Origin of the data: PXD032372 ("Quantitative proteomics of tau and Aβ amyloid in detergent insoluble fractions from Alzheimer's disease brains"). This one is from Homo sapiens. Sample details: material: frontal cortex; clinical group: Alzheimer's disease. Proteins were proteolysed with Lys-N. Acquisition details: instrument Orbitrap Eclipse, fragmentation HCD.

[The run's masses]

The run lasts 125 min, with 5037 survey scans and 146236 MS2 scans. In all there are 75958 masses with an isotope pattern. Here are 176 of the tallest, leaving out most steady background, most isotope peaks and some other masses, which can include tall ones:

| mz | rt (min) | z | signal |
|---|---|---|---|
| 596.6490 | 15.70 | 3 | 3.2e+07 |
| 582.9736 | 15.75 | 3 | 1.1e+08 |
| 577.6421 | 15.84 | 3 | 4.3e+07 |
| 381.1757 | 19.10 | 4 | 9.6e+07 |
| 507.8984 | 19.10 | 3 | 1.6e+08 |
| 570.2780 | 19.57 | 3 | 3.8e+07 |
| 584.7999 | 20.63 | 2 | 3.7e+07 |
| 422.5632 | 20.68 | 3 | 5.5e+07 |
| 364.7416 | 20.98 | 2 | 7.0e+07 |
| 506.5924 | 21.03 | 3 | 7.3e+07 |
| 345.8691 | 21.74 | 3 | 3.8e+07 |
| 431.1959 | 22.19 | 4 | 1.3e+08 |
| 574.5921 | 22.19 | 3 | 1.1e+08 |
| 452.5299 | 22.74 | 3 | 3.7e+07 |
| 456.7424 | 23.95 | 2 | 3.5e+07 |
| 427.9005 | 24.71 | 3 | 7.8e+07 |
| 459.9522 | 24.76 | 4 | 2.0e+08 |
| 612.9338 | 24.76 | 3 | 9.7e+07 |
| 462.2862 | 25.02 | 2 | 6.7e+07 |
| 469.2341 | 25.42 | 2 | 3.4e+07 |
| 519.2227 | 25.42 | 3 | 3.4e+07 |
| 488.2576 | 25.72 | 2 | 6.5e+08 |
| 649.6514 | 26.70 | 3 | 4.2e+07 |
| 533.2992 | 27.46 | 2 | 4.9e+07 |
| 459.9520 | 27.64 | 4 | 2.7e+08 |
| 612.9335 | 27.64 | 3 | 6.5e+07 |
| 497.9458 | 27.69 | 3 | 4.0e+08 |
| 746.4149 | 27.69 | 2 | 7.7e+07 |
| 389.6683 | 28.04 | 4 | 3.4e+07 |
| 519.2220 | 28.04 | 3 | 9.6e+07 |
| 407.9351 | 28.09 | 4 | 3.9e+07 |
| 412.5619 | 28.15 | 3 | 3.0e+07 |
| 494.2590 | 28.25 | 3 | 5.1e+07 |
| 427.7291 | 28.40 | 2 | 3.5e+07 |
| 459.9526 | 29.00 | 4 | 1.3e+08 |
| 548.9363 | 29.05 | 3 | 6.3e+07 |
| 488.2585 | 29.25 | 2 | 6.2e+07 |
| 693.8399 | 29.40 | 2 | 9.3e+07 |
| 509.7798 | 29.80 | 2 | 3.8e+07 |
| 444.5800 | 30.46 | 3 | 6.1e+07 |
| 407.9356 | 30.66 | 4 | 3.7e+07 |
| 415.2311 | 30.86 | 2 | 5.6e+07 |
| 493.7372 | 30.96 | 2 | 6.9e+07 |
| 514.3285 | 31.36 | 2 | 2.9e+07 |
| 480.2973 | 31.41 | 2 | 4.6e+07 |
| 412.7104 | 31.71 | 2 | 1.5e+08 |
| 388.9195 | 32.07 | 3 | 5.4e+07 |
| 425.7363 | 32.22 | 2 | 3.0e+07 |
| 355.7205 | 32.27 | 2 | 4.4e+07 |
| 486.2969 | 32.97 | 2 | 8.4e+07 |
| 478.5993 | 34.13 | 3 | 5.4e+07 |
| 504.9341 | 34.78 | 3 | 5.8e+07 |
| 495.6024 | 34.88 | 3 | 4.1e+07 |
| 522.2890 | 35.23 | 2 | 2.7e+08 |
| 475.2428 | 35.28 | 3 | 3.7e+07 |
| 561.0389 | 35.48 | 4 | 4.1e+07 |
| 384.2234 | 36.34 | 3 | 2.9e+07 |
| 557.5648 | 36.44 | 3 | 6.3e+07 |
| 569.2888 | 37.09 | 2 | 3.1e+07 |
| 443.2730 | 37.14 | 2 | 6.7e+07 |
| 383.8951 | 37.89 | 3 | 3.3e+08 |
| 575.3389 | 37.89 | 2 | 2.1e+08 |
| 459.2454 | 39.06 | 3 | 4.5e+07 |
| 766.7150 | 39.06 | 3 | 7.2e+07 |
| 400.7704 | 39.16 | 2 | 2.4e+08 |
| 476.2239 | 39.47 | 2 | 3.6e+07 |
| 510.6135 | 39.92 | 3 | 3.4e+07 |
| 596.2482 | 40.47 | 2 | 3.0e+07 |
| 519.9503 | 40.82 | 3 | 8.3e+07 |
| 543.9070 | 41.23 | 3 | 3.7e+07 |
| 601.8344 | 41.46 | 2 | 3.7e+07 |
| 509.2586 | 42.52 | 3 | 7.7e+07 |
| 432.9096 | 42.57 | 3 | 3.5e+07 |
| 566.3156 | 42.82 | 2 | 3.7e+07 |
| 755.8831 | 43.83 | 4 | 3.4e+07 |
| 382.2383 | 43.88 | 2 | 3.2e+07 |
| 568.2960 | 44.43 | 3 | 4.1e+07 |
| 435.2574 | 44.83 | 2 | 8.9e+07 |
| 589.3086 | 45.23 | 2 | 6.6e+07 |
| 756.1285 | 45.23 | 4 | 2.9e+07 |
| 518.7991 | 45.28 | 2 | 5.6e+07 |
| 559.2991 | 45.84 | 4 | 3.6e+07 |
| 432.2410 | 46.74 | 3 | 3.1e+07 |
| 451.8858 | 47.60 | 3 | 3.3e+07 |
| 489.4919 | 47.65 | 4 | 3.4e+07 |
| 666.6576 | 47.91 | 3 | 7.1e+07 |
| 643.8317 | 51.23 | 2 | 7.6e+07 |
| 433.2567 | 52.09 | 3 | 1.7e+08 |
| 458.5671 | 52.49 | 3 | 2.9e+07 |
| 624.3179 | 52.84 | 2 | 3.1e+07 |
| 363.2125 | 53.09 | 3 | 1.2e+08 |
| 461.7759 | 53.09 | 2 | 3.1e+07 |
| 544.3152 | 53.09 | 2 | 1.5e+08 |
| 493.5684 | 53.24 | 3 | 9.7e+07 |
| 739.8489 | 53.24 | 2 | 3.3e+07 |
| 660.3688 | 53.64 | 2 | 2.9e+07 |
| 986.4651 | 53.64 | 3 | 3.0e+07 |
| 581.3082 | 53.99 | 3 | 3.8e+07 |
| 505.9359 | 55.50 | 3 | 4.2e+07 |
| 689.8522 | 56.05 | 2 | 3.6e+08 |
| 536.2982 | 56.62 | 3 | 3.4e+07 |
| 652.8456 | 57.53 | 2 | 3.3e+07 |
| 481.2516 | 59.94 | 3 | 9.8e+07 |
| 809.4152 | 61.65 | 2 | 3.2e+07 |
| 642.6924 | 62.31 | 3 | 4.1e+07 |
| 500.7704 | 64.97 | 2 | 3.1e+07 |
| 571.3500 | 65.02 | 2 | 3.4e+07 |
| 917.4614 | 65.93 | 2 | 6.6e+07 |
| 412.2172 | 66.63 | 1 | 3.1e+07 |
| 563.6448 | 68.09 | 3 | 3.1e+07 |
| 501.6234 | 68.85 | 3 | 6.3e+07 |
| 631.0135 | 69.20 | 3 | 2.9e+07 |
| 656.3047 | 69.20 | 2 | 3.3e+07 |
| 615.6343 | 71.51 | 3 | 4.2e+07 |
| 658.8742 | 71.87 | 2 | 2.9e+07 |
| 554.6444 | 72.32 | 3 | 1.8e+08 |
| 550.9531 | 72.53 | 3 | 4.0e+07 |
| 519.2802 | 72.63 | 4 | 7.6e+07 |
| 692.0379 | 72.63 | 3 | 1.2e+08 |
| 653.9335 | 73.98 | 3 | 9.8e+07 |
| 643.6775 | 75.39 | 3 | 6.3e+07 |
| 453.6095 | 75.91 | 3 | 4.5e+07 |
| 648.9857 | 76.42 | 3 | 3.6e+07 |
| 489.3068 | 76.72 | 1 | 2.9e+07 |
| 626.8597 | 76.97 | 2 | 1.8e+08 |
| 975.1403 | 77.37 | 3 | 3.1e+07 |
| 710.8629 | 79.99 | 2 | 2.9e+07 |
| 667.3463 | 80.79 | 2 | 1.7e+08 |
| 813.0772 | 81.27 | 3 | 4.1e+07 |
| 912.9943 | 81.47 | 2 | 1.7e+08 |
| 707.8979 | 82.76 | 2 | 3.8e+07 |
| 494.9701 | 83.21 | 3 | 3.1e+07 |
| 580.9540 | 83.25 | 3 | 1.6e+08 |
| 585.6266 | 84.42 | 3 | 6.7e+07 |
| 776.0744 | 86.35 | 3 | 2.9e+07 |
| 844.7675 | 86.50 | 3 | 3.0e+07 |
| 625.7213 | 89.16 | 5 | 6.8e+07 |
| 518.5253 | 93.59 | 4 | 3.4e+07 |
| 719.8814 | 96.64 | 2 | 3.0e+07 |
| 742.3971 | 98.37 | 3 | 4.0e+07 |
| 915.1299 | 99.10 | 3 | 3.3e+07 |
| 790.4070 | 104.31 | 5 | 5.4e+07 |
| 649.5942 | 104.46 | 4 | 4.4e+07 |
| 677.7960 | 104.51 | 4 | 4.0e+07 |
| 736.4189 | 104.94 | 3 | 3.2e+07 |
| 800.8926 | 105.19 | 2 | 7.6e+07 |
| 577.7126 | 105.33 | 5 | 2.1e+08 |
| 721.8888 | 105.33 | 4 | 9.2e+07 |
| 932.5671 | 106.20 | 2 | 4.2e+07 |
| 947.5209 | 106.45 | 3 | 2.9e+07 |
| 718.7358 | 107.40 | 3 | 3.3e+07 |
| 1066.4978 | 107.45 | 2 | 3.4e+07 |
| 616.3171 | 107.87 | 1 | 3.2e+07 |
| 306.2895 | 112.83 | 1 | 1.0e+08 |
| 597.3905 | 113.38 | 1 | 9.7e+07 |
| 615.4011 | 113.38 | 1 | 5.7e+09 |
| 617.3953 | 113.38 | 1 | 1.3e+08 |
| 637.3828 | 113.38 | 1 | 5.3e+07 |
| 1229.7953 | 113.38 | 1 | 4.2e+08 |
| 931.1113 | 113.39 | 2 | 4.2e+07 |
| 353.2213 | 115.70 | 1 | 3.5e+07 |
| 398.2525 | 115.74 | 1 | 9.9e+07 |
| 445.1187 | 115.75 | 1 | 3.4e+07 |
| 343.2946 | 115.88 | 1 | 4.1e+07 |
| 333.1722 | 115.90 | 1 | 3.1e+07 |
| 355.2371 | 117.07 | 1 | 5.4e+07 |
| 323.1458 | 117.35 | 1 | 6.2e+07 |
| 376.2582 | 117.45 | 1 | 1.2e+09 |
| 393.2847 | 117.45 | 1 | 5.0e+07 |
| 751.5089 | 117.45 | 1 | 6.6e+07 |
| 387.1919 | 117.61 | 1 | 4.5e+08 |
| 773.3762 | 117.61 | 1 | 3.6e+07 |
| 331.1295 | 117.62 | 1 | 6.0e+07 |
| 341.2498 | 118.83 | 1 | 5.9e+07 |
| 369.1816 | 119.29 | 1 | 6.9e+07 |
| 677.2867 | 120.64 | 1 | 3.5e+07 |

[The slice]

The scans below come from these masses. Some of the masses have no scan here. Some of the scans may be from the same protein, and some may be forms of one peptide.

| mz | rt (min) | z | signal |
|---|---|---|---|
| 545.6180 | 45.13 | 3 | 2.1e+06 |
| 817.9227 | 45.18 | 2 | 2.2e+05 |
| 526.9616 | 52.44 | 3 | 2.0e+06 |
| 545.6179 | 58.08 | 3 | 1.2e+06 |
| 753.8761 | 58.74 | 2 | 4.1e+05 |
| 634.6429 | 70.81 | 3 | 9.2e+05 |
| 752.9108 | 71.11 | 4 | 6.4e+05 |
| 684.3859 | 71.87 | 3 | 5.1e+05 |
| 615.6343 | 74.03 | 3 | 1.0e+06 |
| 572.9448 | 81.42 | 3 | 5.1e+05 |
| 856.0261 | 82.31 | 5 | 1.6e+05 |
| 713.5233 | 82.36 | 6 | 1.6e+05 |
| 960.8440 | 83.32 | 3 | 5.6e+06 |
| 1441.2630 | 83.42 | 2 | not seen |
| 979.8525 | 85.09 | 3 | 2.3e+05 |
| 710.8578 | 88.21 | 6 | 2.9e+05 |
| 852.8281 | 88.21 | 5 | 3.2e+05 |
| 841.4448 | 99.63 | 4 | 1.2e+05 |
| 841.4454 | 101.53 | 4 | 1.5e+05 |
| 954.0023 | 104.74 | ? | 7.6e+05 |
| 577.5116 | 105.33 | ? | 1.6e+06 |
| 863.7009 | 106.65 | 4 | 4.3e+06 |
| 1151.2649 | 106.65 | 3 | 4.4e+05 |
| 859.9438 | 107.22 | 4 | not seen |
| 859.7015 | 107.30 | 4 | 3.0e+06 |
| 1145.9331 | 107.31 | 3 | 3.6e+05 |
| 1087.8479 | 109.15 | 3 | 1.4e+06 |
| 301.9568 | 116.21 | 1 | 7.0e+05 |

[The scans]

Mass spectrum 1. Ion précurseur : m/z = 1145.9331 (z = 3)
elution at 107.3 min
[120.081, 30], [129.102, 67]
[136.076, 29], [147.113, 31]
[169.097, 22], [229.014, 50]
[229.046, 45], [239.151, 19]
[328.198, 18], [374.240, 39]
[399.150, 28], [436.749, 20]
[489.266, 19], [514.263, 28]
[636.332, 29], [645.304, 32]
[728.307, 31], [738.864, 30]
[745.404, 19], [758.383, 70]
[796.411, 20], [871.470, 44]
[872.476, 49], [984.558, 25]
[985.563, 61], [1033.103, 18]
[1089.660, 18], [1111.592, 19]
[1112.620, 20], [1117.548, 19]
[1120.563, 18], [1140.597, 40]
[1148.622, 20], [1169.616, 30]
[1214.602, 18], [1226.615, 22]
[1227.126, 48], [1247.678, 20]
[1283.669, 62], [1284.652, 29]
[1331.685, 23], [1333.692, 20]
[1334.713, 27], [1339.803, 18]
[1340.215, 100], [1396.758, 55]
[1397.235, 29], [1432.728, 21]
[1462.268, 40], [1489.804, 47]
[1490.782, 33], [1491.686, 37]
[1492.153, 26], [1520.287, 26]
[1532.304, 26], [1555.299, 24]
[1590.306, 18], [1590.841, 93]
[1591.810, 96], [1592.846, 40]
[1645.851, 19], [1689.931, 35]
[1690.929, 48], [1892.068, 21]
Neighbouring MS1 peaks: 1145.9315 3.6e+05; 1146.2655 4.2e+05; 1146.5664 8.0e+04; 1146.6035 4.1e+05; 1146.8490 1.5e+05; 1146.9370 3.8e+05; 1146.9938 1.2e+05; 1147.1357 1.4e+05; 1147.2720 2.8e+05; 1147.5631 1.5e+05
Fragment ions: 147.11 is y1 +K; 374.24 is y3 +NL; 489.27 is y4 +D; 636.33 is y5 +F; 1333.69 is y11; 1489.80 is y13 +GV; 745.40 is y13++; 1590.84 is y14 +T; 1689.93 is y15 +V; 1111.59 is y20++; 1226.62 is y22++ +DD; 1590.31 is y29++; 328.20 is b3 +KQA; 514.26 is b5 +AD; 645.30 is b6 +M; 758.38 is b7 +I; 871.47 is b8 +L; 984.56 is b9 +L; 1214.60 is b11 +DD; 129.10 is y1-H2O; 1645.85 is y30-NH3++; 239.15 is b2-H2O; 120.08 is b2-H2O++; 872.48 is b8 iso1; 1227.13 is y22++ iso1; 1690.93 is y15 iso1
Call: KQAADMILLDDNFASIVTGVEEGRLIFDNLK
Match probability: 0.99
From: Sodium/potassium-transporting ATPase subunit alpha-1 (ATP1A1, P05023) (or a close relative)

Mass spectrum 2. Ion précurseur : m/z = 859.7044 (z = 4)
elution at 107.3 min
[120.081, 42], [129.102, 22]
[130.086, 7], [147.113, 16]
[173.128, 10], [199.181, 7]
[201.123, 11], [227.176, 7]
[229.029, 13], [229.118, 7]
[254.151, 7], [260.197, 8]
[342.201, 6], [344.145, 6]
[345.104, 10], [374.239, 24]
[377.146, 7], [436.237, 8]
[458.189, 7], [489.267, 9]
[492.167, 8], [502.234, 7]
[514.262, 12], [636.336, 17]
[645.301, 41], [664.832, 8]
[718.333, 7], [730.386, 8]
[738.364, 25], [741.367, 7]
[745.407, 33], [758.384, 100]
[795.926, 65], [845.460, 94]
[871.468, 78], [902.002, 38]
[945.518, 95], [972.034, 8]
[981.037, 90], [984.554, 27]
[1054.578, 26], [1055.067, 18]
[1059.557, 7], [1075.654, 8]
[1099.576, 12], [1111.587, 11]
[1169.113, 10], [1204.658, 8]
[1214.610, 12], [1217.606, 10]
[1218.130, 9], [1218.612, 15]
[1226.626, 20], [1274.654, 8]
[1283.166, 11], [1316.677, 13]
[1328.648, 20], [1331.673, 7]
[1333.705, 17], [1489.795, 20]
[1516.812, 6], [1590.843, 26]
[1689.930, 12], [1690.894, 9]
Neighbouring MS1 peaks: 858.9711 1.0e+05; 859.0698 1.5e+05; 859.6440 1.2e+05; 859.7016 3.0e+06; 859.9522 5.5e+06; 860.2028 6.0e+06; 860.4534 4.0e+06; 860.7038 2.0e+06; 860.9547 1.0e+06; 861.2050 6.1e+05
The same neutral mass as scan 1, in a different charge state and at about the same time. The peaks in common include that scan's y5, y11, y13, y13++, y14, y15, y20++ and y22++.
Fragment ions: 147.11 is y1 +K; 260.20 is y2 +L; 374.24 is y3 +N; 489.27 is y4 +D; 636.34 is y5 +F; 1204.66 is y10; 1333.71 is y11 +E; 1489.80 is y13 +GV; 745.41 is y13++; 1590.84 is y14 +T; 795.93 is y14++; 1689.93 is y15 +V; 845.46 is y15++; 902.00 is y16++ +I; 945.52 is y17++ +S; 981.04 is y18++ +A; 1054.58 is y19++ +F; 1111.59 is y20++ +N; 1169.11 is y21++ +D; 1226.63 is y22++ +D; 1283.17 is y23++ +L; 514.26 is b5; 645.30 is b6 +M; 758.38 is b7 +I; 871.47 is b8 +L; 436.24 is b8++; 984.55 is b9 +L; 1099.58 is b10 +D; 1214.61 is b11 +D; 1328.65 is b12 +N; 664.83 is b12++; 738.36 is b13++ +F; 129.10 is y1-H2O; 130.09 is y1-NH3; 1316.68 is y11-NH3; 972.03 is y18-H2O++; 1217.61 is y22-H2O++; 1274.65 is y23-NH3++; 120.08 is b2-H2O++; 741.37 is b7-NH3; 730.39 is a7; 173.13 is int. SI-CO; 199.18 is int. IL-CO; 201.12 is int. SI; 227.18 is int. IL; 229.12 is int. LD; 342.20 is int. LLD; 344.15 is int. LDD; 345.10 is int. DDN; 377.15 is int. DNF; 458.19 is int. LDDN
Call: KQAADMILLDDNFASIVTGVEEGRLIFDNLK
Match probability: 0.99
From: Sodium/potassium-transporting ATPase subunit alpha-1 (ATP1A1, P05023) (or a close relative)

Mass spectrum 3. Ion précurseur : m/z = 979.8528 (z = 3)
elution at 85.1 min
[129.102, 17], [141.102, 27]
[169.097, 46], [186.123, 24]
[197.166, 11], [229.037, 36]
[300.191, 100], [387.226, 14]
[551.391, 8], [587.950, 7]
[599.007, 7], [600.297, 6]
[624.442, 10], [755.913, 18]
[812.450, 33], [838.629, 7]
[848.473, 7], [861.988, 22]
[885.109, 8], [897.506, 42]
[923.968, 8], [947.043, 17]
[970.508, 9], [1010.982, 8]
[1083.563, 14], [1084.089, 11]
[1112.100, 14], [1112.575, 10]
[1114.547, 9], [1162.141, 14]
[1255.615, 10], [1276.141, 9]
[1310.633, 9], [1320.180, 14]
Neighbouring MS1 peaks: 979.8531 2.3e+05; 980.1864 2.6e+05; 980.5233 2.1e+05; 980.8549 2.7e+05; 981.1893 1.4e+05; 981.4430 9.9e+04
Fragment ions: 300.19 is y3 +PAL; 387.23 is y4 +S; 1320.18 is y26++; 186.12 is b1 +(+57.02)-K; 624.44 is b5; 755.91 is b13++; 812.45 is b14++ +I; 861.99 is b15++ +V; 897.51 is b16++ +A; 947.04 is b17++ +V; 1112.10 is b21++; 141.10 is b2-H2O++; 169.10 is int. PA
Call: (+57.02)-KLIIVEGC(+57.02)QRQGAIVAVTGDGVNDSPAL
Match probability: 0.20
Other candidates: K(+57.02)LIIVEGC(+57.02)QRQGAIVAVTGDGVNDSPAL, 0.15
The fragments leave the site open.
From: Sodium/potassium-transporting ATPase subunit alpha-1 (ATP1A1, P05023) (or a close relative), if the peptide is right

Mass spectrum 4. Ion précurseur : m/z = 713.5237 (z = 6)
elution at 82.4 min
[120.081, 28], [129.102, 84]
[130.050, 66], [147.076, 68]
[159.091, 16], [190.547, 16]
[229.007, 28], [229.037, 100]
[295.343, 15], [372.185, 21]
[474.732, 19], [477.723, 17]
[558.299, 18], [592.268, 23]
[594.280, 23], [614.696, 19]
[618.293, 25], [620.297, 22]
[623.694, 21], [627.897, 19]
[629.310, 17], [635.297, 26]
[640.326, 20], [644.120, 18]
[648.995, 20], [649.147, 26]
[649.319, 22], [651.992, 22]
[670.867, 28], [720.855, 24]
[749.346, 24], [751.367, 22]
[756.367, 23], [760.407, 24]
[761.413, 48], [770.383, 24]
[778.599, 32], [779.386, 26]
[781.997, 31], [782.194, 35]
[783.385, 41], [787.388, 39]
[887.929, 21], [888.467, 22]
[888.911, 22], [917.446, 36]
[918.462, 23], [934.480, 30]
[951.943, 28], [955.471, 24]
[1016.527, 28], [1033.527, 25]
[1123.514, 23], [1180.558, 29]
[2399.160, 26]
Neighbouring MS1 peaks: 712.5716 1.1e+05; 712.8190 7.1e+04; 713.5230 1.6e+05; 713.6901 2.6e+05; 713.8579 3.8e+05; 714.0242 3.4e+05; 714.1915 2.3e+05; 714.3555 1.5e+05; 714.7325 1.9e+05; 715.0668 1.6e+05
Fragment ions: 147.08 is y1 +Q; 372.19 is y3 +PQ; 934.48 is y8; 1033.53 is y9 +V; 558.30 is b5; 477.72 is b9++; 592.27 is b16+++; 951.94 is b17++ +Q; 1123.51 is b20++ +LDD; 749.35 is b20+++; 130.05 is y1-NH3; 770.38 is y7-NH3; 917.45 is y8-NH3; 1016.53 is y9-NH3; 120.08 is immonium F
Call: KAC(+57.02)VVHGSDLKDM(+15.99)TSEQLDDILKYHTEIVFARTSPQQ
Match probability: 0.90
From: Sodium/potassium-transporting ATPase subunit alpha-1 (ATP1A1, P05023)

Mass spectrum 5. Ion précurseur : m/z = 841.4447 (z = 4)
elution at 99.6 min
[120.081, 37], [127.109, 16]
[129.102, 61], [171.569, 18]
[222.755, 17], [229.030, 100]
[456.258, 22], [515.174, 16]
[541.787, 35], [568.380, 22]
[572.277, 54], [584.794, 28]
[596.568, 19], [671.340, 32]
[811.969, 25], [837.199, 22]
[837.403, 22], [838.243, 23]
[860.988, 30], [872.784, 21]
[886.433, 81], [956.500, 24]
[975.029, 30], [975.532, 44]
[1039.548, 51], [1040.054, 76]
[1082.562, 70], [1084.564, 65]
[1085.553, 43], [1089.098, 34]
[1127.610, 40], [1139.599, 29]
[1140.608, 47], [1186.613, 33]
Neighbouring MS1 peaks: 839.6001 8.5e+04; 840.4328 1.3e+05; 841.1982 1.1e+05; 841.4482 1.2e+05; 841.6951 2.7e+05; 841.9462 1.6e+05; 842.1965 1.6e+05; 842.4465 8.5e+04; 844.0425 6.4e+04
Fragment ions: 572.28 is y5; 671.34 is y6 +V; 886.43 is y8 +SQ; 1082.56 is y10 +PV; 541.79 is y10++; 860.99 is y16++; 975.03 is y18++ +DI; 1039.55 is y19++ +E; 1089.10 is y20++ +V; 1139.60 is y21++ +T; 568.38 is b6; 956.50 is b10; 1085.55 is b11 +E; 1186.61 is b12 +T; 1084.56 is b21++; 584.79 is b12-H2O++; 837.20 is precursor-NH3++++; 975.53 is y18++ iso1; 1040.05 is y19++ iso1
Call: KGVGIISEGN(+0.98)ETVEDIAARLNIPVSQVNPRDA
Match probability: 0.85
From: Sodium/potassium-transporting ATPase subunit alpha-1 (ATP1A1, P05023) (or a close relative)

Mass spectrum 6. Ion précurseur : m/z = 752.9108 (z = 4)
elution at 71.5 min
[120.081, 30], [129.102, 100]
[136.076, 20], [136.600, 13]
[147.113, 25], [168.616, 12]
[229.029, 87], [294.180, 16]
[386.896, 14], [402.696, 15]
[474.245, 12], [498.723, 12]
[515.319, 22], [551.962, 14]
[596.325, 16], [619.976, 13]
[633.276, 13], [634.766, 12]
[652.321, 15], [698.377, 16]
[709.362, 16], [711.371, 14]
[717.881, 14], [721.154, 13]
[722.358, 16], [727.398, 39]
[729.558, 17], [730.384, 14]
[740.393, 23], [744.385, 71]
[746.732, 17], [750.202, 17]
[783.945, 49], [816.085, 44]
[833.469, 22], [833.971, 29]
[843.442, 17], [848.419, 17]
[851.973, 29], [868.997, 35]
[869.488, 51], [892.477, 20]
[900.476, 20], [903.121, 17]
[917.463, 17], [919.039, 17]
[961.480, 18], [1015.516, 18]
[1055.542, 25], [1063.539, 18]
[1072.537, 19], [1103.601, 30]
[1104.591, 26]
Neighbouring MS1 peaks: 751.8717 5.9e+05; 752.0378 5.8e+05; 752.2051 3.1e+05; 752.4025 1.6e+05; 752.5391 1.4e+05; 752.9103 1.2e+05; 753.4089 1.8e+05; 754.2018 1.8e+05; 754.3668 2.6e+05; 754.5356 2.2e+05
Fragment ions: 147.11 is y1 +K; 515.32 is y5; 744.39 is y7 +ND; 843.44 is y8 +V; 900.48 is y9 +G; 1015.52 is y10 +D; 1072.54 is y11 +G; 727.40 is b13++; 783.95 is b14++ +I; 833.47 is b15++ +V; 869.00 is b16++ +A; 129.10 is y1-H2O; 833.97 is b15++ iso1
Call: KLIIVEGC(+57.02)QRQGAIVAVTGDGVNDSPALK
Match probability: 0.90
From: Sodium/potassium-transporting ATPase subunit alpha-1 (ATP1A1, P05023) (or a close relative)

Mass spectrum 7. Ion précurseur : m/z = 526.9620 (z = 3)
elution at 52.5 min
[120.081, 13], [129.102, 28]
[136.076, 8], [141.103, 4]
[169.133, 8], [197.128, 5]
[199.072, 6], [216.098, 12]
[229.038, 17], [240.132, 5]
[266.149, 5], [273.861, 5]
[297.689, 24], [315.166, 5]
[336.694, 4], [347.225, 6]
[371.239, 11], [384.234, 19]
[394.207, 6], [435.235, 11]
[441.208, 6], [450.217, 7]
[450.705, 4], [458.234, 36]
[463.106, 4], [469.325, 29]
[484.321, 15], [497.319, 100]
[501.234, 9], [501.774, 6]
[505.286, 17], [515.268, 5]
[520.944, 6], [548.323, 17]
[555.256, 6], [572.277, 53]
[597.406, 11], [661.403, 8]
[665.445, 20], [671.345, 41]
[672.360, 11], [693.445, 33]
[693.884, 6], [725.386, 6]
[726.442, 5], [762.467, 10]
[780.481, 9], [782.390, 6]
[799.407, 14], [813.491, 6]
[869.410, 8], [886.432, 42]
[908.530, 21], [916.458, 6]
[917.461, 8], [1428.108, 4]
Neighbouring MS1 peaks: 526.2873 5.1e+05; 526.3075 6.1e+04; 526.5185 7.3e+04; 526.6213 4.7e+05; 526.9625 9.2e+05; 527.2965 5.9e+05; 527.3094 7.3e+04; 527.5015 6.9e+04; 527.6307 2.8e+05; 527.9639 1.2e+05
Compared with scan 5, the neutral mass is about 1783.89 Da lighter. Shared peaks include scan 5's y5, y6 and y8.
Fragment ions: 458.23 is y4; 572.28 is y5 +N; 671.35 is y6 +V; 799.41 is y7 +Q; 886.43 is y8 +S; 384.23 is b3 +RLN; 497.32 is b4 +I; 297.69 is b5++ +P; 693.45 is b6 +V; 347.23 is b6++; 780.48 is b7 +S; 908.53 is b8 +Q; 441.21 is y4-NH3; 555.26 is y5-NH3; 869.41 is y8-NH3; 762.47 is b7-H2O; 469.33 is a4; 665.45 is a6; 169.13 is int. PV-CO; 197.13 is int. PV; 216.10 is int. SQ; 315.17 is int. VSQ
Call: RLNIPVSQVNPRDA
Match probability: 0.99
From: Sodium/potassium-transporting ATPase subunit alpha-1 (ATP1A1, P05023) (or a close relative)

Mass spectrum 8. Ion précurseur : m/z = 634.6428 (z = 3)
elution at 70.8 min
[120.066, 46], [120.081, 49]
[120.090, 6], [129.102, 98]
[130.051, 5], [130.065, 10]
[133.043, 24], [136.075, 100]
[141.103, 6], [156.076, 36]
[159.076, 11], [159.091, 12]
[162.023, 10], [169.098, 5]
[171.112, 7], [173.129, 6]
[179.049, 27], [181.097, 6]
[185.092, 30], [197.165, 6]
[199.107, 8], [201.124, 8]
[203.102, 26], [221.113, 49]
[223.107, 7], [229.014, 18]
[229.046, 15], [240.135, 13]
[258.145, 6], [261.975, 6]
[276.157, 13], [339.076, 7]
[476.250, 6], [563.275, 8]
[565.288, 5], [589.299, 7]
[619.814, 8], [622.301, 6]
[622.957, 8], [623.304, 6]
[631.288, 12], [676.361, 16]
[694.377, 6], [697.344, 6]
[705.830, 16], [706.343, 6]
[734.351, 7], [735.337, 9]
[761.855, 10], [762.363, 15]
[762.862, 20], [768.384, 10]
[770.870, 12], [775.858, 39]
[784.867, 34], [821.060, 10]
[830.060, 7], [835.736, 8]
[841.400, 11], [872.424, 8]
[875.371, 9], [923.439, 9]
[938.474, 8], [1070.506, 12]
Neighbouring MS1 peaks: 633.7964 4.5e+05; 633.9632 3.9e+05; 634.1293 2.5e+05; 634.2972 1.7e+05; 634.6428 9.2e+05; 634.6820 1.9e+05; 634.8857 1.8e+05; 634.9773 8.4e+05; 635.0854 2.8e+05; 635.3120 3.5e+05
Fragment ions: 120.07 is y1 +T; 221.11 is y2 +T; 258.15 is b2 +KE; 476.25 is b4 +AF; 563.28 is b5 +S; 676.36 is b6 +L; 938.47 is b8 +FD; 619.81 is b11++ +KDG; 705.83 is b12++ +D(+57.02); 734.35 is b13++ +G; 784.87 is b14++ +T; 841.40 is b15++ +I; 203.10 is y2-H2O; 240.14 is b2-H2O; 775.86 is b14-H2O++; 120.08 is immonium F
Call: KEAFSLFDKDGD(+57.02)GTITT
Match probability: 0.25
Other candidates: KEAFSLFDKD(+57.02)GDGTITT, 0.20; KEAFSLFDK(+57.02)DGDGTITT, 0.20
The fragments leave the site open.
From: Calmodulin-1 (CALM1, P0DP23), if the peptide is right

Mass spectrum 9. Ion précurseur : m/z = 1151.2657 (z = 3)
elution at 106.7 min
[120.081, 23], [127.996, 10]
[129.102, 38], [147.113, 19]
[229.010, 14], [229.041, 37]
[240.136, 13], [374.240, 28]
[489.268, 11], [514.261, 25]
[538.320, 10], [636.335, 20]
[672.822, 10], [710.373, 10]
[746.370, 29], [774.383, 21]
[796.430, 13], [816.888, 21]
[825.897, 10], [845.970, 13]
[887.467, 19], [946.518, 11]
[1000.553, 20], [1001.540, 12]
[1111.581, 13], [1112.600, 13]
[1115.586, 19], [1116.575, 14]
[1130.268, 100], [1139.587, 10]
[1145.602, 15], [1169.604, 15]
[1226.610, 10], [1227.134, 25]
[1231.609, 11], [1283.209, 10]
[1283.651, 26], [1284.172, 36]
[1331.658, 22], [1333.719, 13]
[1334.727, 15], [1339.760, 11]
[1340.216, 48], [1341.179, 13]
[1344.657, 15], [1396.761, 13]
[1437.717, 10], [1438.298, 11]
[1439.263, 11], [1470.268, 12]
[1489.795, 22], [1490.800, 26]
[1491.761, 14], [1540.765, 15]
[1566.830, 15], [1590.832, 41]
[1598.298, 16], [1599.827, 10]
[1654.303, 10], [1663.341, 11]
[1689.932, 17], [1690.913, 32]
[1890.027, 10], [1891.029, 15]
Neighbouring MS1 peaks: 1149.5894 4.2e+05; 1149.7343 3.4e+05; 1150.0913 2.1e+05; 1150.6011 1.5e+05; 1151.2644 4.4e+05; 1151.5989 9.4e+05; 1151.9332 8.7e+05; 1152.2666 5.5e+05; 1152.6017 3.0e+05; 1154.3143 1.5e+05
Relative to scan 2, the neutral mass is about 15.99 Da heavier. The peaks in common include that scan's y4, y5, y11, y13, y14, y15, y20++ and y22++. Shifted by that mass: that scan's b7 to 774.38, b8 to 887.47, b9 to 1000.55, b10 to 1115.59, b12 to 1344.66.
Fragment ions: 147.11 is y1 +K; 374.24 is y3 +NL; 489.27 is y4 +D; 636.34 is y5 +F; 538.32 is y9++; 1333.72 is y11 +EE; 1489.80 is y13 +GV; 1590.83 is y14 +T; 1689.93 is y15 +V; 1890.03 is y17 +SI; 1111.58 is y20++ +NFA; 1226.61 is y22++ +DD; 1598.30 is y29++; 514.26 is b5; 774.38 is b7 +M(+15.99)I; 887.47 is b8 +L; 1000.55 is b9 +L; 1115.59 is b10 +D; 1344.66 is b12 +DN; 672.82 is b12++; 746.37 is b13++ +F; 129.10 is y1-H2O; 240.14 is b2-NH3; 120.08 is b2-H2O++; 816.89 is b15-NH3++; 1145.60 is precursor-NH3+++; 1334.73 is y11 iso1; 1490.80 is y13 iso1; 1891.03 is y17 iso1
Call: KQAADM(+15.99)ILLDDNFASIVTGVEEGRLIFDNLK
Match probability: 0.99
From: Sodium/potassium-transporting ATPase subunit alpha-1 (ATP1A1, P05023) (or a close relative)

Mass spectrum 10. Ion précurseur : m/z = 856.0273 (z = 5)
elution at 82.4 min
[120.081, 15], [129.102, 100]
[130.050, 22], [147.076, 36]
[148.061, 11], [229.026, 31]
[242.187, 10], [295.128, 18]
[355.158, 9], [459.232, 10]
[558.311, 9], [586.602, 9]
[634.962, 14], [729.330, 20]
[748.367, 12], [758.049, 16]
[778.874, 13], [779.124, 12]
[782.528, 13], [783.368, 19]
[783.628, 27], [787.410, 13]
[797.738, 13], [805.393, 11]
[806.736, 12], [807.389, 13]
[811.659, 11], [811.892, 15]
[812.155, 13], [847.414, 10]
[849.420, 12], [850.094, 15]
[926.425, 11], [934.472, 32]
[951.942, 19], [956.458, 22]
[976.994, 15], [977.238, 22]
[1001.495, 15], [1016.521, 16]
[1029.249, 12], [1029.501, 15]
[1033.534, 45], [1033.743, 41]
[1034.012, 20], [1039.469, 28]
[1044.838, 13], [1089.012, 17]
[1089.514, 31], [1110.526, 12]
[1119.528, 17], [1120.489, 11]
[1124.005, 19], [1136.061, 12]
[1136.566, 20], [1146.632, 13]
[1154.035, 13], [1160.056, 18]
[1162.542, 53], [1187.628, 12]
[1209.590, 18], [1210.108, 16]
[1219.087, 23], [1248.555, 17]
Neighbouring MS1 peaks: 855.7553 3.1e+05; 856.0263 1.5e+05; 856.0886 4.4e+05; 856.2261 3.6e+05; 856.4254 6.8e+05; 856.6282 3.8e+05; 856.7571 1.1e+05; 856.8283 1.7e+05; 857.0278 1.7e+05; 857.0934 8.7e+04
The same neutral mass as scan 4, in a different charge state and at about the same time. Recurring here: that scan's b5, b17++, y1, y8 and y9.
Fragment ions: 147.08 is y1 +Q; 787.41 is y7; 934.47 is y8 +F; 1033.53 is y9 +V; 1146.63 is y10 +I; 1187.63 is y20++; 459.23 is b4; 558.31 is b5 +V; 951.94 is b17++; 634.96 is b17+++; 130.05 is y1-NH3; 355.16 is y3-NH3; 1016.52 is y9-NH3; 120.08 is immonium F
Call: KAC(+57.02)VVHGSDLKDM(+15.99)TSEQLDDILKYHTEIVFARTSPQQ
Match probability: 0.60
From: Sodium/potassium-transporting ATPase subunit alpha-1 (ATP1A1, P05023), if the peptide is right

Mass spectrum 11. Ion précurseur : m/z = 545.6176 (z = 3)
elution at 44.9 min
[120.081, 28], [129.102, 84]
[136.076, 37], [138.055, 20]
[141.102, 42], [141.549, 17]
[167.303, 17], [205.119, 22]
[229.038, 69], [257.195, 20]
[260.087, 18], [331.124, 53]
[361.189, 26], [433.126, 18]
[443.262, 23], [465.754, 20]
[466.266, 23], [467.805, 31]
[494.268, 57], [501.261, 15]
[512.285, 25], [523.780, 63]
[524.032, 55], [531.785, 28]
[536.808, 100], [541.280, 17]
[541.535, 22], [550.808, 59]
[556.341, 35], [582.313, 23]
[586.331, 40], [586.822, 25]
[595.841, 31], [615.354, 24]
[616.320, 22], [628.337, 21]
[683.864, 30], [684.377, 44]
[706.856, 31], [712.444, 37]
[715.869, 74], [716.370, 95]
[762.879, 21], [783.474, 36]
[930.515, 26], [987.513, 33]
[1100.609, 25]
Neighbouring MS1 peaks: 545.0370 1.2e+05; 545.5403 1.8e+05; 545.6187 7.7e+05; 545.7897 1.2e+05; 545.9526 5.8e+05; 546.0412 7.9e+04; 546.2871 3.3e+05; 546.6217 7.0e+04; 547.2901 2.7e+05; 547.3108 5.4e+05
Fragment ions: 205.12 is y2 +VS; 257.20 is b2 +KK; 129.10 is b2++; 443.26 is b4 +AD; 556.34 is b5 +I; 712.44 is b7 +GV; 783.47 is b8 +A; 930.52 is b9 +M(+15.99); 465.75 is b9++; 987.51 is b10 +G; 494.27 is b10++; 1100.61 is b11 +I; 550.81 is b11++; 586.33 is b12++ +A; 715.87 is b15++ +GSD; 706.86 is b15-H2O++; 260.09 is int. GSD; 331.12 is int. AGSD; 716.37 is b15++ iso1
Call: KKADIGVAM(+15.99)GIAGSDVS
Match probability: 0.99
From: Sodium/potassium-transporting ATPase subunit alpha-1 (ATP1A1, P05023) (or a close relative)

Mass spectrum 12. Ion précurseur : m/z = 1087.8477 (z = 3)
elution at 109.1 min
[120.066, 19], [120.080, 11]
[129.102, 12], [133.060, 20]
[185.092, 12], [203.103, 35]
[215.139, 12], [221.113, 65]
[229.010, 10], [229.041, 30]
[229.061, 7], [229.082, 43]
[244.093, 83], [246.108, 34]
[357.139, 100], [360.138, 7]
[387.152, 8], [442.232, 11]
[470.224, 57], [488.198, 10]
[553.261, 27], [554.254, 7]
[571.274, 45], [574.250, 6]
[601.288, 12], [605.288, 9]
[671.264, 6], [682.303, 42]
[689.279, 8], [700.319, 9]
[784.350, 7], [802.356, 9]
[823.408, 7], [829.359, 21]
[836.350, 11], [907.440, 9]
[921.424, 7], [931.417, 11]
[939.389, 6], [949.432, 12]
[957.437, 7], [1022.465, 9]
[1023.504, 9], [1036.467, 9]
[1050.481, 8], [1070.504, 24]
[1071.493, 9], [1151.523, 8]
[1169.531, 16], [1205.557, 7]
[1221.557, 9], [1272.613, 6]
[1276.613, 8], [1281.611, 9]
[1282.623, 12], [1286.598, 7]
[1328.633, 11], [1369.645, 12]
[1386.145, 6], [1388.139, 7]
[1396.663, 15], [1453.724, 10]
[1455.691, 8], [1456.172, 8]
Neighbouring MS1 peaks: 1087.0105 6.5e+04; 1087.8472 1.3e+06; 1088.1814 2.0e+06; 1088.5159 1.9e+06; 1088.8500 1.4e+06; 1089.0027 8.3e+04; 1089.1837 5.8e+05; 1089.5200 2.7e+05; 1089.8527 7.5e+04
Fragment ions: 120.07 is y1 +T; 221.11 is y2 +T; 907.44 is y9; 1022.47 is y10 +D; 1169.53 is y11 +F; 1282.62 is y12 +L; 1369.65 is y13 +S; 1281.61 is y23++; 1396.66 is y25++ +TE; 229.08 is b2 +(+42.01)-AD; 357.14 is b3 +Q; 470.22 is b4 +L; 571.27 is b5 +T; 700.32 is b6 +E; 829.36 is b7 +E; 1070.50 is b9 +QI; 203.10 is y2-H2O; 1151.52 is y11-H2O; 1272.61 is y23-H2O++; 1388.14 is y25-NH3++; 553.26 is b5-H2O; 554.25 is b5-NH3; 682.30 is b6-H2O; 1456.17 is b26-NH3++; 442.23 is a4; 215.14 is int. LT; 244.09 is int. DQ; 360.14 is int. TEE; 387.15 is int. EEQ; 488.20 is int. TEEQ; 120.08 is immonium F
Call: (+42.01)-ADQLTEEQIAEFKEAFSLFDKDGDGTITT
Match probability: 0.99
From: Calmodulin-1 (CALM1, P0DP23)

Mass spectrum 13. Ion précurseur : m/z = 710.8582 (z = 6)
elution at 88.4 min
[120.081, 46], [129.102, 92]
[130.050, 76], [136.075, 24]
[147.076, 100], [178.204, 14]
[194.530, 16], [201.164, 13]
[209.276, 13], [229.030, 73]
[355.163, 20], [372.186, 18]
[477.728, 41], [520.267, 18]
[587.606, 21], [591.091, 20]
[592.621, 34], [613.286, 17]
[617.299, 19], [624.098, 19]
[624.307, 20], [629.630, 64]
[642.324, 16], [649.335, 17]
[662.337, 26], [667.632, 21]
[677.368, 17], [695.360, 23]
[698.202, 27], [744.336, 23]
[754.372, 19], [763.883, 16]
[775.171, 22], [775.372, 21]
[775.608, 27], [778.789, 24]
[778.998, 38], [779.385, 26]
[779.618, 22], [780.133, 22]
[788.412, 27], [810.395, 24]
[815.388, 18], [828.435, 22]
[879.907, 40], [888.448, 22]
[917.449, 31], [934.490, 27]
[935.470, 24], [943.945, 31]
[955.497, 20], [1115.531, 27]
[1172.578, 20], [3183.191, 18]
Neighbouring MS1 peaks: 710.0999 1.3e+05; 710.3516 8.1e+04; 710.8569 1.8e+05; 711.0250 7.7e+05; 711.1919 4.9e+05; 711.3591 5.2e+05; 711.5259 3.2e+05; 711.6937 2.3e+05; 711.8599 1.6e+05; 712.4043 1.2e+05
Compared with scan 4, the neutral mass is about 15.99 Da lighter. Recurring here: scan 4's b9++, y1, y3 and y8. Shifted by that mass, divided by the ion's charge: that scan's b17++ to 943.95, b20++ to 1115.53.
Fragment ions: 147.08 is y1 +Q; 372.19 is y3 +PQ; 934.49 is y8; 695.36 is b6; 477.73 is b9++ +GSD; 815.39 is b15++; 879.91 is b16++ +E; 943.95 is b17++ +Q; 629.63 is b17+++; 1115.53 is b20++ +LDD; 130.05 is y1-NH3; 355.16 is y3-NH3; 917.45 is y8-NH3; 677.37 is b6-H2O; 120.08 is immonium F; 136.08 is immonium Y
Call: KAC(+57.02)VVHGSDLKDMTSEQLDDILKYHTEIVFARTSPQQ
Match probability: 0.90
From: Sodium/potassium-transporting ATPase subunit alpha-1 (ATP1A1, P05023)

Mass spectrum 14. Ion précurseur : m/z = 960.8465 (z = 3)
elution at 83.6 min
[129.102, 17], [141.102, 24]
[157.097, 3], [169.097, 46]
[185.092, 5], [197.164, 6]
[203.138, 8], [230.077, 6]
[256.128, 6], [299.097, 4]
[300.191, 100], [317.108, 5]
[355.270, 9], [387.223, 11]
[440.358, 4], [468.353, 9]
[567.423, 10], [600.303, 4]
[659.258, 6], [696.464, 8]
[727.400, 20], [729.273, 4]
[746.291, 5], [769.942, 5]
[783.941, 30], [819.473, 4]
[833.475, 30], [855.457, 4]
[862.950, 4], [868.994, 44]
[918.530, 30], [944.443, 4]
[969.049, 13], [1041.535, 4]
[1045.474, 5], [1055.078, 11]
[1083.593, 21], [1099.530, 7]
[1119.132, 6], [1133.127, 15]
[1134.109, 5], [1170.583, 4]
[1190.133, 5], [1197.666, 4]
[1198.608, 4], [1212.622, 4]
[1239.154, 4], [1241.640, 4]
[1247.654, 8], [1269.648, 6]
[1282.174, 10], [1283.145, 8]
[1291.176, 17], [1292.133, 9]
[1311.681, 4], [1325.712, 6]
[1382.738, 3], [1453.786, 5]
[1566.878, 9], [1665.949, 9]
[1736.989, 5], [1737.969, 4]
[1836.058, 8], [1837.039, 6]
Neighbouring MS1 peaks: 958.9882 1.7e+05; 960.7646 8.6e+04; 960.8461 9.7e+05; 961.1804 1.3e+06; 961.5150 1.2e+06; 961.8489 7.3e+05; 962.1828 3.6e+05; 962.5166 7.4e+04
Against scan 6, this peptide measures about 128.10 Da lighter. Recurring here: scan 6's b13++, b14++, b15++ and b16++. Moved by the same mass: that scan's y5 to 387.22 (y4 here), y11 to 944.44 (y10 here).
Fragment ions: 203.14 is y2 +AL; 300.19 is y3 +P; 387.22 is y4 +S; 944.44 is y10; 1045.47 is y11 +T; 355.27 is b3 +KLI; 468.35 is b4 +I; 567.42 is b5 +V; 696.46 is b6 +E; 1197.67 is b10; 1382.74 is b12 +QG; 1453.79 is b13 +A; 727.40 is b13++; 1566.88 is b14 +I; 783.94 is b14++; 1665.95 is b15 +V; 833.48 is b15++; 1736.99 is b16 +A; 868.99 is b16++; 1836.06 is b17 +V; 918.53 is b17++; 969.05 is b18++ +T; 1055.08 is b20++ +GD; 1083.59 is b21++ +G; 1133.13 is b22++ +V; 1190.13 is b23++ +N; 1247.65 is b24++ +D; 1291.18 is b25++ +S; 1239.15 is b24-NH3++; 1282.17 is b25-H2O++; 440.36 is a4; 129.10 is int. GV-CO; 141.10 is int. PA-CO; 157.10 is int. GV; 169.10 is int. PA; 185.09 is int. SP; 230.08 is int. ND; 256.13 is int. SPA; 299.10 is int. NDS-H2O; 317.11 is int. NDS
Call: KLIIVEGC(+57.02)QRQGAIVAVTGDGVNDSPAL
Match probability: 0.99
From: Sodium/potassium-transporting ATPase subunit alpha-1 (ATP1A1, P05023) (or a close relative)

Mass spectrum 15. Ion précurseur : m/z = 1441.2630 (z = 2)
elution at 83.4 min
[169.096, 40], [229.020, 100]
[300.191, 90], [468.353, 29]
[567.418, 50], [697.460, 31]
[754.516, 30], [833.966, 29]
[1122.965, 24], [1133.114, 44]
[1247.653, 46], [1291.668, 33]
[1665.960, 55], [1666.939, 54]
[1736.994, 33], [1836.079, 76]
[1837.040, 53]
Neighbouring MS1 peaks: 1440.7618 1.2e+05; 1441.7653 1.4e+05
Fragment ions: 300.19 is y3 +PAL; 468.35 is b4; 567.42 is b5 +V; 1665.96 is b15; 1736.99 is b16 +A; 1836.08 is b17 +V; 1133.11 is b22++; 1247.65 is b24++ +ND; 169.10 is int. PA
Call: KLIIVEGC(+57.02)QRQGAIVAVTGDGVNDSPAL with an M+1 precursor
Match probability: 0.85
From: Sodium/potassium-transporting ATPase subunit alpha-1 (ATP1A1, P05023) (or a close relative)

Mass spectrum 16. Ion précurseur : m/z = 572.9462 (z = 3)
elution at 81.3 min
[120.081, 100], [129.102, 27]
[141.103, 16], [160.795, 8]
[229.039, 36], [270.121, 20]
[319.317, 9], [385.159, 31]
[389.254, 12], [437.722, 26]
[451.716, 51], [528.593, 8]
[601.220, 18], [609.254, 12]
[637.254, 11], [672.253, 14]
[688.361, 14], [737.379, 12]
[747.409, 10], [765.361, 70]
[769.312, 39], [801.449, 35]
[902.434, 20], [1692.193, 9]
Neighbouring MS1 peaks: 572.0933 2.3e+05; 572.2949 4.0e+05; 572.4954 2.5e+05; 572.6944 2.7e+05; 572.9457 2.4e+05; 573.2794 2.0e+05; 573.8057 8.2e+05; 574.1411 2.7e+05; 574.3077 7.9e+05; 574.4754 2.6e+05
Fragment ions: 270.12 is y2 +HN; 601.22 is y5 +DSE; 672.25 is y6 +A; 769.31 is y7 +P; 385.16 is y7++; 389.25 is b3 +KLF; 688.36 is b6 +PDS; 801.45 is b7 +L; 637.25 is int. PADSEH; 120.08 is immonium F
Call: KLFPDSLFPADSEHN
Match probability: 0.99
From: Mitogen-activated protein kinase 10 (MAPK10, P53779)

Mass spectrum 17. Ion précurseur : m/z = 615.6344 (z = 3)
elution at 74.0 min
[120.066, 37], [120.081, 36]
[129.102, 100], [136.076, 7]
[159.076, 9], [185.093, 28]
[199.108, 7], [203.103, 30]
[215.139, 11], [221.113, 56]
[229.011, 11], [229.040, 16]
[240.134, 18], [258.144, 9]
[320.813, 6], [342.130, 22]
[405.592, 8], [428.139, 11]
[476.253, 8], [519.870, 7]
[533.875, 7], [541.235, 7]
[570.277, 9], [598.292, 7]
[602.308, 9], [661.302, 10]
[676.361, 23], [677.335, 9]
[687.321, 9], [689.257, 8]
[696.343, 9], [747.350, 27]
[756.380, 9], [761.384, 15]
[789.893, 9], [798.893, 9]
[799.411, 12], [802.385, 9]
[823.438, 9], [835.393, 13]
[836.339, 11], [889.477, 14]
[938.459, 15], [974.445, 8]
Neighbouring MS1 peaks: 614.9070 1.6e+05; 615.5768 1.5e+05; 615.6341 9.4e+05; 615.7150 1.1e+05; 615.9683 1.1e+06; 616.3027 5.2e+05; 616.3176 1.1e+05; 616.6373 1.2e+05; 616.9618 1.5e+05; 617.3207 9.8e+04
Fragment ions: 120.07 is y1 +T; 221.11 is y2 +T; 258.14 is b2 +KE; 476.25 is b4 +AF; 676.36 is b6 +SL; 823.44 is b7 +F; 938.46 is b8 +D; 203.10 is y2-H2O; 240.13 is b2-H2O; 747.35 is b14-H2O++; 120.08 is immonium F
Call: KEAFSLFDKDGDGTITT
Match probability: 0.90
From: Calmodulin-1 (CALM1, P0DP23)

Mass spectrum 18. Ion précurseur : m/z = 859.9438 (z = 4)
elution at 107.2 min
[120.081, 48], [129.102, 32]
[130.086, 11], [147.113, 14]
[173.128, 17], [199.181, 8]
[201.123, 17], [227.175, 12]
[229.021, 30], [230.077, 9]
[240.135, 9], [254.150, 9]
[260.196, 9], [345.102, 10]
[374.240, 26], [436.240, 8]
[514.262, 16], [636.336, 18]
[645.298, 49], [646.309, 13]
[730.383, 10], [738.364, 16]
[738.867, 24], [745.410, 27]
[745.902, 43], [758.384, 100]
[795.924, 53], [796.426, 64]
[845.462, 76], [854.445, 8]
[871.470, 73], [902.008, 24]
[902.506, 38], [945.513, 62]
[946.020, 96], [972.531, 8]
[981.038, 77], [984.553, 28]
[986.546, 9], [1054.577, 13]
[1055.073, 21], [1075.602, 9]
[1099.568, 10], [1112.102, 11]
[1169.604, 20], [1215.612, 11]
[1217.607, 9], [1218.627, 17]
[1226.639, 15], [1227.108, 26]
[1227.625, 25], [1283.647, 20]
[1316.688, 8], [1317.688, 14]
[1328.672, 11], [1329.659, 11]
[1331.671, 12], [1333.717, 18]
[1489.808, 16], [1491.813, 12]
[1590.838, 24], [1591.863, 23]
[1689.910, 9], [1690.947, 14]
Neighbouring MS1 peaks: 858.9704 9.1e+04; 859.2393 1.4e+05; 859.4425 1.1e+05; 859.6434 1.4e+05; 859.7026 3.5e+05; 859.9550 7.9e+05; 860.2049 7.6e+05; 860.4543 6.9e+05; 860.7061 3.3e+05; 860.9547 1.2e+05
Against scan 2, the neutral mass is about 0.96 Da heavier. Recurring here: that scan's y14, y14++, y15, y15++, y16++, y17++, y18++ and y19++. Shifted by that mass, divided by the ion's charge: that scan's y21++ to 1169.60, y22++ to 1227.11, y23++ to 1283.65.
Fragment ions: 147.11 is y1 +K; 260.20 is y2 +L; 374.24 is y3 +N; 636.34 is y5 +FD; 1333.72 is y11; 1489.81 is y13 +GV; 745.41 is y13++; 1590.84 is y14 +T; 795.92 is y14++; 1689.91 is y15 +V; 845.46 is y15++; 902.01 is y16++ +I; 945.51 is y17++ +S; 981.04 is y18++ +A; 1054.58 is y19++ +F; 1112.10 is y20++ +N(+0.98); 1169.60 is y21++ +D; 1227.11 is y22++ +D; 1283.65 is y23++ +L; 514.26 is b5; 645.30 is b6 +M; 758.38 is b7 +I; 871.47 is b8 +L; 436.24 is b8++; 984.55 is b9 +L; 1099.57 is b10 +D; 1329.66 is b12 +DN(+0.98); 738.87 is b13++ +F; 129.10 is y1-H2O; 130.09 is y1-NH3; 1316.69 is y11-NH3; 972.53 is y18-NH3++; 1331.67 is y24-NH3++; 240.14 is b2-NH3; 120.08 is b2-H2O++; 854.45 is b8-NH3; 173.13 is int. SI-CO; 199.18 is int. IL-CO; 201.12 is int. SI; 227.18 is int. IL; 230.08 is int. DN; 796.43 is y14++ iso1; 902.51 is y16++ iso1; 946.02 is y17++ iso1; 1055.07 is y19++ iso1
Call: KQAADMILLDDN(+0.98)FASIVTGVEEGRLIFDNLK
Match probability: 0.90
From: Sodium/potassium-transporting ATPase subunit alpha-1 (ATP1A1, P05023) (or a close relative)

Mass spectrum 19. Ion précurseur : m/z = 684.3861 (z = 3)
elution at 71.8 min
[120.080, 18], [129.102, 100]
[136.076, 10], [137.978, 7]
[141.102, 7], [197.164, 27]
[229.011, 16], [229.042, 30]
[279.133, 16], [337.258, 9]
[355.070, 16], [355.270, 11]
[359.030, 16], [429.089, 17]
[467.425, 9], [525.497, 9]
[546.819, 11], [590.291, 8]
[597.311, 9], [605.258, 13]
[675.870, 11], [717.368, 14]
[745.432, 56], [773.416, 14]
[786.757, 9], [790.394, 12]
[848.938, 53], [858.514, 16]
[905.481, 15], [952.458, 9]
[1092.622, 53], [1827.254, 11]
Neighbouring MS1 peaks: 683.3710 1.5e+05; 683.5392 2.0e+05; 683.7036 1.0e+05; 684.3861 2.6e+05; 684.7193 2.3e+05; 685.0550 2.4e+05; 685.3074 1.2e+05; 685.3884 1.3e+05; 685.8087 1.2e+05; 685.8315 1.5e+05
Fragment ions: 745.43 is y6; 858.51 is y7 +L; 1092.62 is y9 +PH; 546.82 is y9++; 848.94 is y14++; 905.48 is y15++ +L; 355.27 is b3 +KIL; 597.31 is b10++; 337.26 is b3-H2O; 120.08 is immonium F; 136.08 is immonium Y
Call: KILPSYQEPHLPRQVFV
Match probability: 0.90
From: MAGUK p55 subfamily member 2 (MPP2, Q14168)

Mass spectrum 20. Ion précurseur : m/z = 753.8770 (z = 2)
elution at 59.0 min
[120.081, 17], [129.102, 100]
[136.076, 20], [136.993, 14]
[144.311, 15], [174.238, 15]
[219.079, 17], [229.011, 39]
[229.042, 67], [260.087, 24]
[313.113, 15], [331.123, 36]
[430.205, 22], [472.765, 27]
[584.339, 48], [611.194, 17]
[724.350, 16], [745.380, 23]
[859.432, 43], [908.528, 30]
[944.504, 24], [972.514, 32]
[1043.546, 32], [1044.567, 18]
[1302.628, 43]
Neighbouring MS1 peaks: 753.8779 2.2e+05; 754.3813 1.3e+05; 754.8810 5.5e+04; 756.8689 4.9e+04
Compared with scan 11, the neutral mass is about 128.09 Da lighter. Moved by the same mass: that scan's b7 to 584.34 (b6 here), b10 to 859.43 (b9 here), b11 to 972.51 (b10 here).
Fragment ions: 584.34 is b6; 859.43 is b9 +AM(+15.99)G; 972.51 is b10 +I; 1043.55 is b11 +A; 1302.63 is b14 +GSD; 260.09 is int. GSD; 331.12 is int. AGSD
Call: KADIGVAM(+15.99)GIAGSDVS
Match probability: 0.90
From: Sodium/potassium-transporting ATPase subunit alpha-1 (ATP1A1, P05023) (or a close relative)

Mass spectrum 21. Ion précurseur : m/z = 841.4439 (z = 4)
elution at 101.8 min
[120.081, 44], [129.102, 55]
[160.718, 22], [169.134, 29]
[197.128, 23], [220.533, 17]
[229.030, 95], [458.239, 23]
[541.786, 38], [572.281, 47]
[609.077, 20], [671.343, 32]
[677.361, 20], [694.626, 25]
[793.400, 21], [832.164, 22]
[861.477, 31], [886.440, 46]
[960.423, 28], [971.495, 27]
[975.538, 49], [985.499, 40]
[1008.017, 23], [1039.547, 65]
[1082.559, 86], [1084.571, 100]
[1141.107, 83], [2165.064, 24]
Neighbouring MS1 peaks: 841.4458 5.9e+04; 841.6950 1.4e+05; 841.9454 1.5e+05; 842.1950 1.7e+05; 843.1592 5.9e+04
The same precursor as scan 5, but 2 min later. A modification may sit on another residue here, which would move the fragments between the two sites. The peaks in common include scan 5's y5, y6, y8, y10 and y10++.
Fragment ions: 458.24 is y4; 572.28 is y5 +N; 671.34 is y6 +V; 886.44 is y8 +SQ; 985.50 is y9 +V; 1082.56 is y10 +P; 541.79 is y10++; 861.48 is y16++; 975.54 is y18++ +DI; 1084.57 is b11; 1141.11 is b22++; 169.13 is int. PV-CO; 197.13 is int. PV
Call: KGVGIISEGNETVEDIAARLN(+0.98)IPVSQVNPRDA
Match probability: 0.60
Other candidates: KGVGIISEGN(+0.98)ETVEDIAARLNIPVSQVNPRDA, 0.15
The fragments leave the site open.
From: Sodium/potassium-transporting ATPase subunit alpha-1 (ATP1A1, P05023) (or a close relative), if the peptide is right

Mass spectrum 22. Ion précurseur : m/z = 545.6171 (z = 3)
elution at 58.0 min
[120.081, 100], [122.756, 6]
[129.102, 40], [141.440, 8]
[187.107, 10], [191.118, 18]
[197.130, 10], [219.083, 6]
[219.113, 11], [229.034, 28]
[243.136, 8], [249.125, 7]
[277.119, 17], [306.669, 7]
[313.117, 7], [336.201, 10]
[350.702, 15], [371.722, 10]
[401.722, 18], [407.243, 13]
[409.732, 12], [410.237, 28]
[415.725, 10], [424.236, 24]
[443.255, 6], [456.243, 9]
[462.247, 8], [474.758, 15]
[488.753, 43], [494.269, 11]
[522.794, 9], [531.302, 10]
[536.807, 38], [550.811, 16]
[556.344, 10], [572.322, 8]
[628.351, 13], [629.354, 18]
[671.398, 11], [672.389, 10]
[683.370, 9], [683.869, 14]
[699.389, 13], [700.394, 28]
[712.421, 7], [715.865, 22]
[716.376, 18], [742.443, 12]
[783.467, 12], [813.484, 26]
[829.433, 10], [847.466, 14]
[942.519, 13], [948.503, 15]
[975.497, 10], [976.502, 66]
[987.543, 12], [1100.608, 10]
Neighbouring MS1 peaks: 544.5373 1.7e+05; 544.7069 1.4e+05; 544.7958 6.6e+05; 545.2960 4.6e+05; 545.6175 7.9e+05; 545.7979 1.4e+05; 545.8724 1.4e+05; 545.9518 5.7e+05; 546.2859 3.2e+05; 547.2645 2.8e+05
Same precursor as scan 11, but 13 min later. The peaks in common include scan 11's b2++, b4, b5, b8, b10++, b11, b11++ and b15++.
Fragment ions: 129.10 is b2++ +KK; 443.26 is b4 +AD; 556.34 is b5 +I; 783.47 is b8 +GVA; 987.54 is b10 +M(+15.99)G; 494.27 is b10++; 1100.61 is b11 +I; 550.81 is b11++; 715.87 is b15++; 187.11 is y2-H2O
Call: KKADIGVAM(+15.99)GIAGSDVS
Match probability: 0.90
From: Sodium/potassium-transporting ATPase subunit alpha-1 (ATP1A1, P05023) (or a close relative)

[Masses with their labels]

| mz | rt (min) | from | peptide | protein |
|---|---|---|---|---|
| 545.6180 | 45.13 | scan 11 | KKADIGVAM(+15.99)GIAGSDVS | ATP1A1 (or a close relative) |
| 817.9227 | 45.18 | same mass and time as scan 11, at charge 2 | KKADIGVAM(+15.99)GIAGSDVS | ATP1A1 (or a close relative) |
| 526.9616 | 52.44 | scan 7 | RLNIPVSQVNPRDA | ATP1A1 (or a close relative) |
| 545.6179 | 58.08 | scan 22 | KKADIGVAM(+15.99)GIAGSDVS | ATP1A1 (or a close relative) |
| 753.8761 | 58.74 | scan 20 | KADIGVAM(+15.99)GIAGSDVS | ATP1A1 (or a close relative) |
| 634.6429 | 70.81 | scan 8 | KEAFSLFDKDGD(+57.02)GTITT (only a guess) | CALM1, if the peptide is right |
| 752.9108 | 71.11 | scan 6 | KLIIVEGC(+57.02)QRQGAIVAVTGDGVNDSPALK | ATP1A1 (or a close relative) |
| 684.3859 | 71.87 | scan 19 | KILPSYQEPHLPRQVFV | MPP2 |
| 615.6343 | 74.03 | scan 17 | KEAFSLFDKDGDGTITT | CALM1 |
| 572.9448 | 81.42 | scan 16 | KLFPDSLFPADSEHN | MAPK10 |
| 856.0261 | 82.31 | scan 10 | KAC(+57.02)VVHGSDLKDM(+15.99)TSEQLDDILKYHTEIVFARTSPQQ (uncertain) | ATP1A1, if the peptide is right |
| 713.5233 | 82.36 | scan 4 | KAC(+57.02)VVHGSDLKDM(+15.99)TSEQLDDILKYHTEIVFARTSPQQ | ATP1A1 |
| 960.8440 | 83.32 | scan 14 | KLIIVEGC(+57.02)QRQGAIVAVTGDGVNDSPAL | ATP1A1 (or a close relative) |
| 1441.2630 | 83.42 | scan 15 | KLIIVEGC(+57.02)QRQGAIVAVTGDGVNDSPAL with an M+1 precursor | ATP1A1 (or a close relative) |
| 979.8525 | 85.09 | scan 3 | (+57.02)-KLIIVEGC(+57.02)QRQGAIVAVTGDGVNDSPAL (only a guess) | ATP1A1 (or a close relative), if the peptide is right |
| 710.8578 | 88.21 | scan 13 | KAC(+57.02)VVHGSDLKDMTSEQLDDILKYHTEIVFARTSPQQ | ATP1A1 |
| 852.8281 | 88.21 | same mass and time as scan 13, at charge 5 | KAC(+57.02)VVHGSDLKDMTSEQLDDILKYHTEIVFARTSPQQ | ATP1A1 |
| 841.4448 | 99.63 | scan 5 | KGVGIISEGN(+0.98)ETVEDIAARLNIPVSQVNPRDA | ATP1A1 (or a close relative) |
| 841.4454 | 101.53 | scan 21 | KGVGIISEGNETVEDIAARLN(+0.98)IPVSQVNPRDA (uncertain) | ATP1A1 (or a close relative), if the peptide is right |
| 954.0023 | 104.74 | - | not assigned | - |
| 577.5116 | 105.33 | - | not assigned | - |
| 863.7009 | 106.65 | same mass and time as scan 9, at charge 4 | KQAADM(+15.99)ILLDDNFASIVTGVEEGRLIFDNLK | ATP1A1 (or a close relative) |
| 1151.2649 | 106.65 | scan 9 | KQAADM(+15.99)ILLDDNFASIVTGVEEGRLIFDNLK | ATP1A1 (or a close relative) |
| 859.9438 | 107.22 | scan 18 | KQAADMILLDDN(+0.98)FASIVTGVEEGRLIFDNLK | ATP1A1 (or a close relative) |
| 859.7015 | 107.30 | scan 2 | KQAADMILLDDNFASIVTGVEEGRLIFDNLK | ATP1A1 (or a close relative) |
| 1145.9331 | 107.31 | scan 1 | KQAADMILLDDNFASIVTGVEEGRLIFDNLK | ATP1A1 (or a close relative) |
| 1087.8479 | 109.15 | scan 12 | (+42.01)-ADQLTEEQIAEFKEAFSLFDKDGDGTITT | CALM1 |
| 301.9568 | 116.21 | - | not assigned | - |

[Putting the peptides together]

- Scans 1, 2, 4, 5, 6, 7, 9, 11, 13, 14, 15, 18, 20 and 22: 8 peptides of Sodium/potassium-transporting ATPase subunit alpha-1 (ATP1A1, P05023). These scans cover residues 629-773 of its 1023 residues. 7 of the peptides could also come from a close relative. Scans 3, 10 and 21 may belong here too.
- Scans 12 and 17: 2 peptides of Calmodulin-1 (CALM1, P0DP23). These scans cover residues 2-30 of its 149 residues. Scan 8 may belong here too.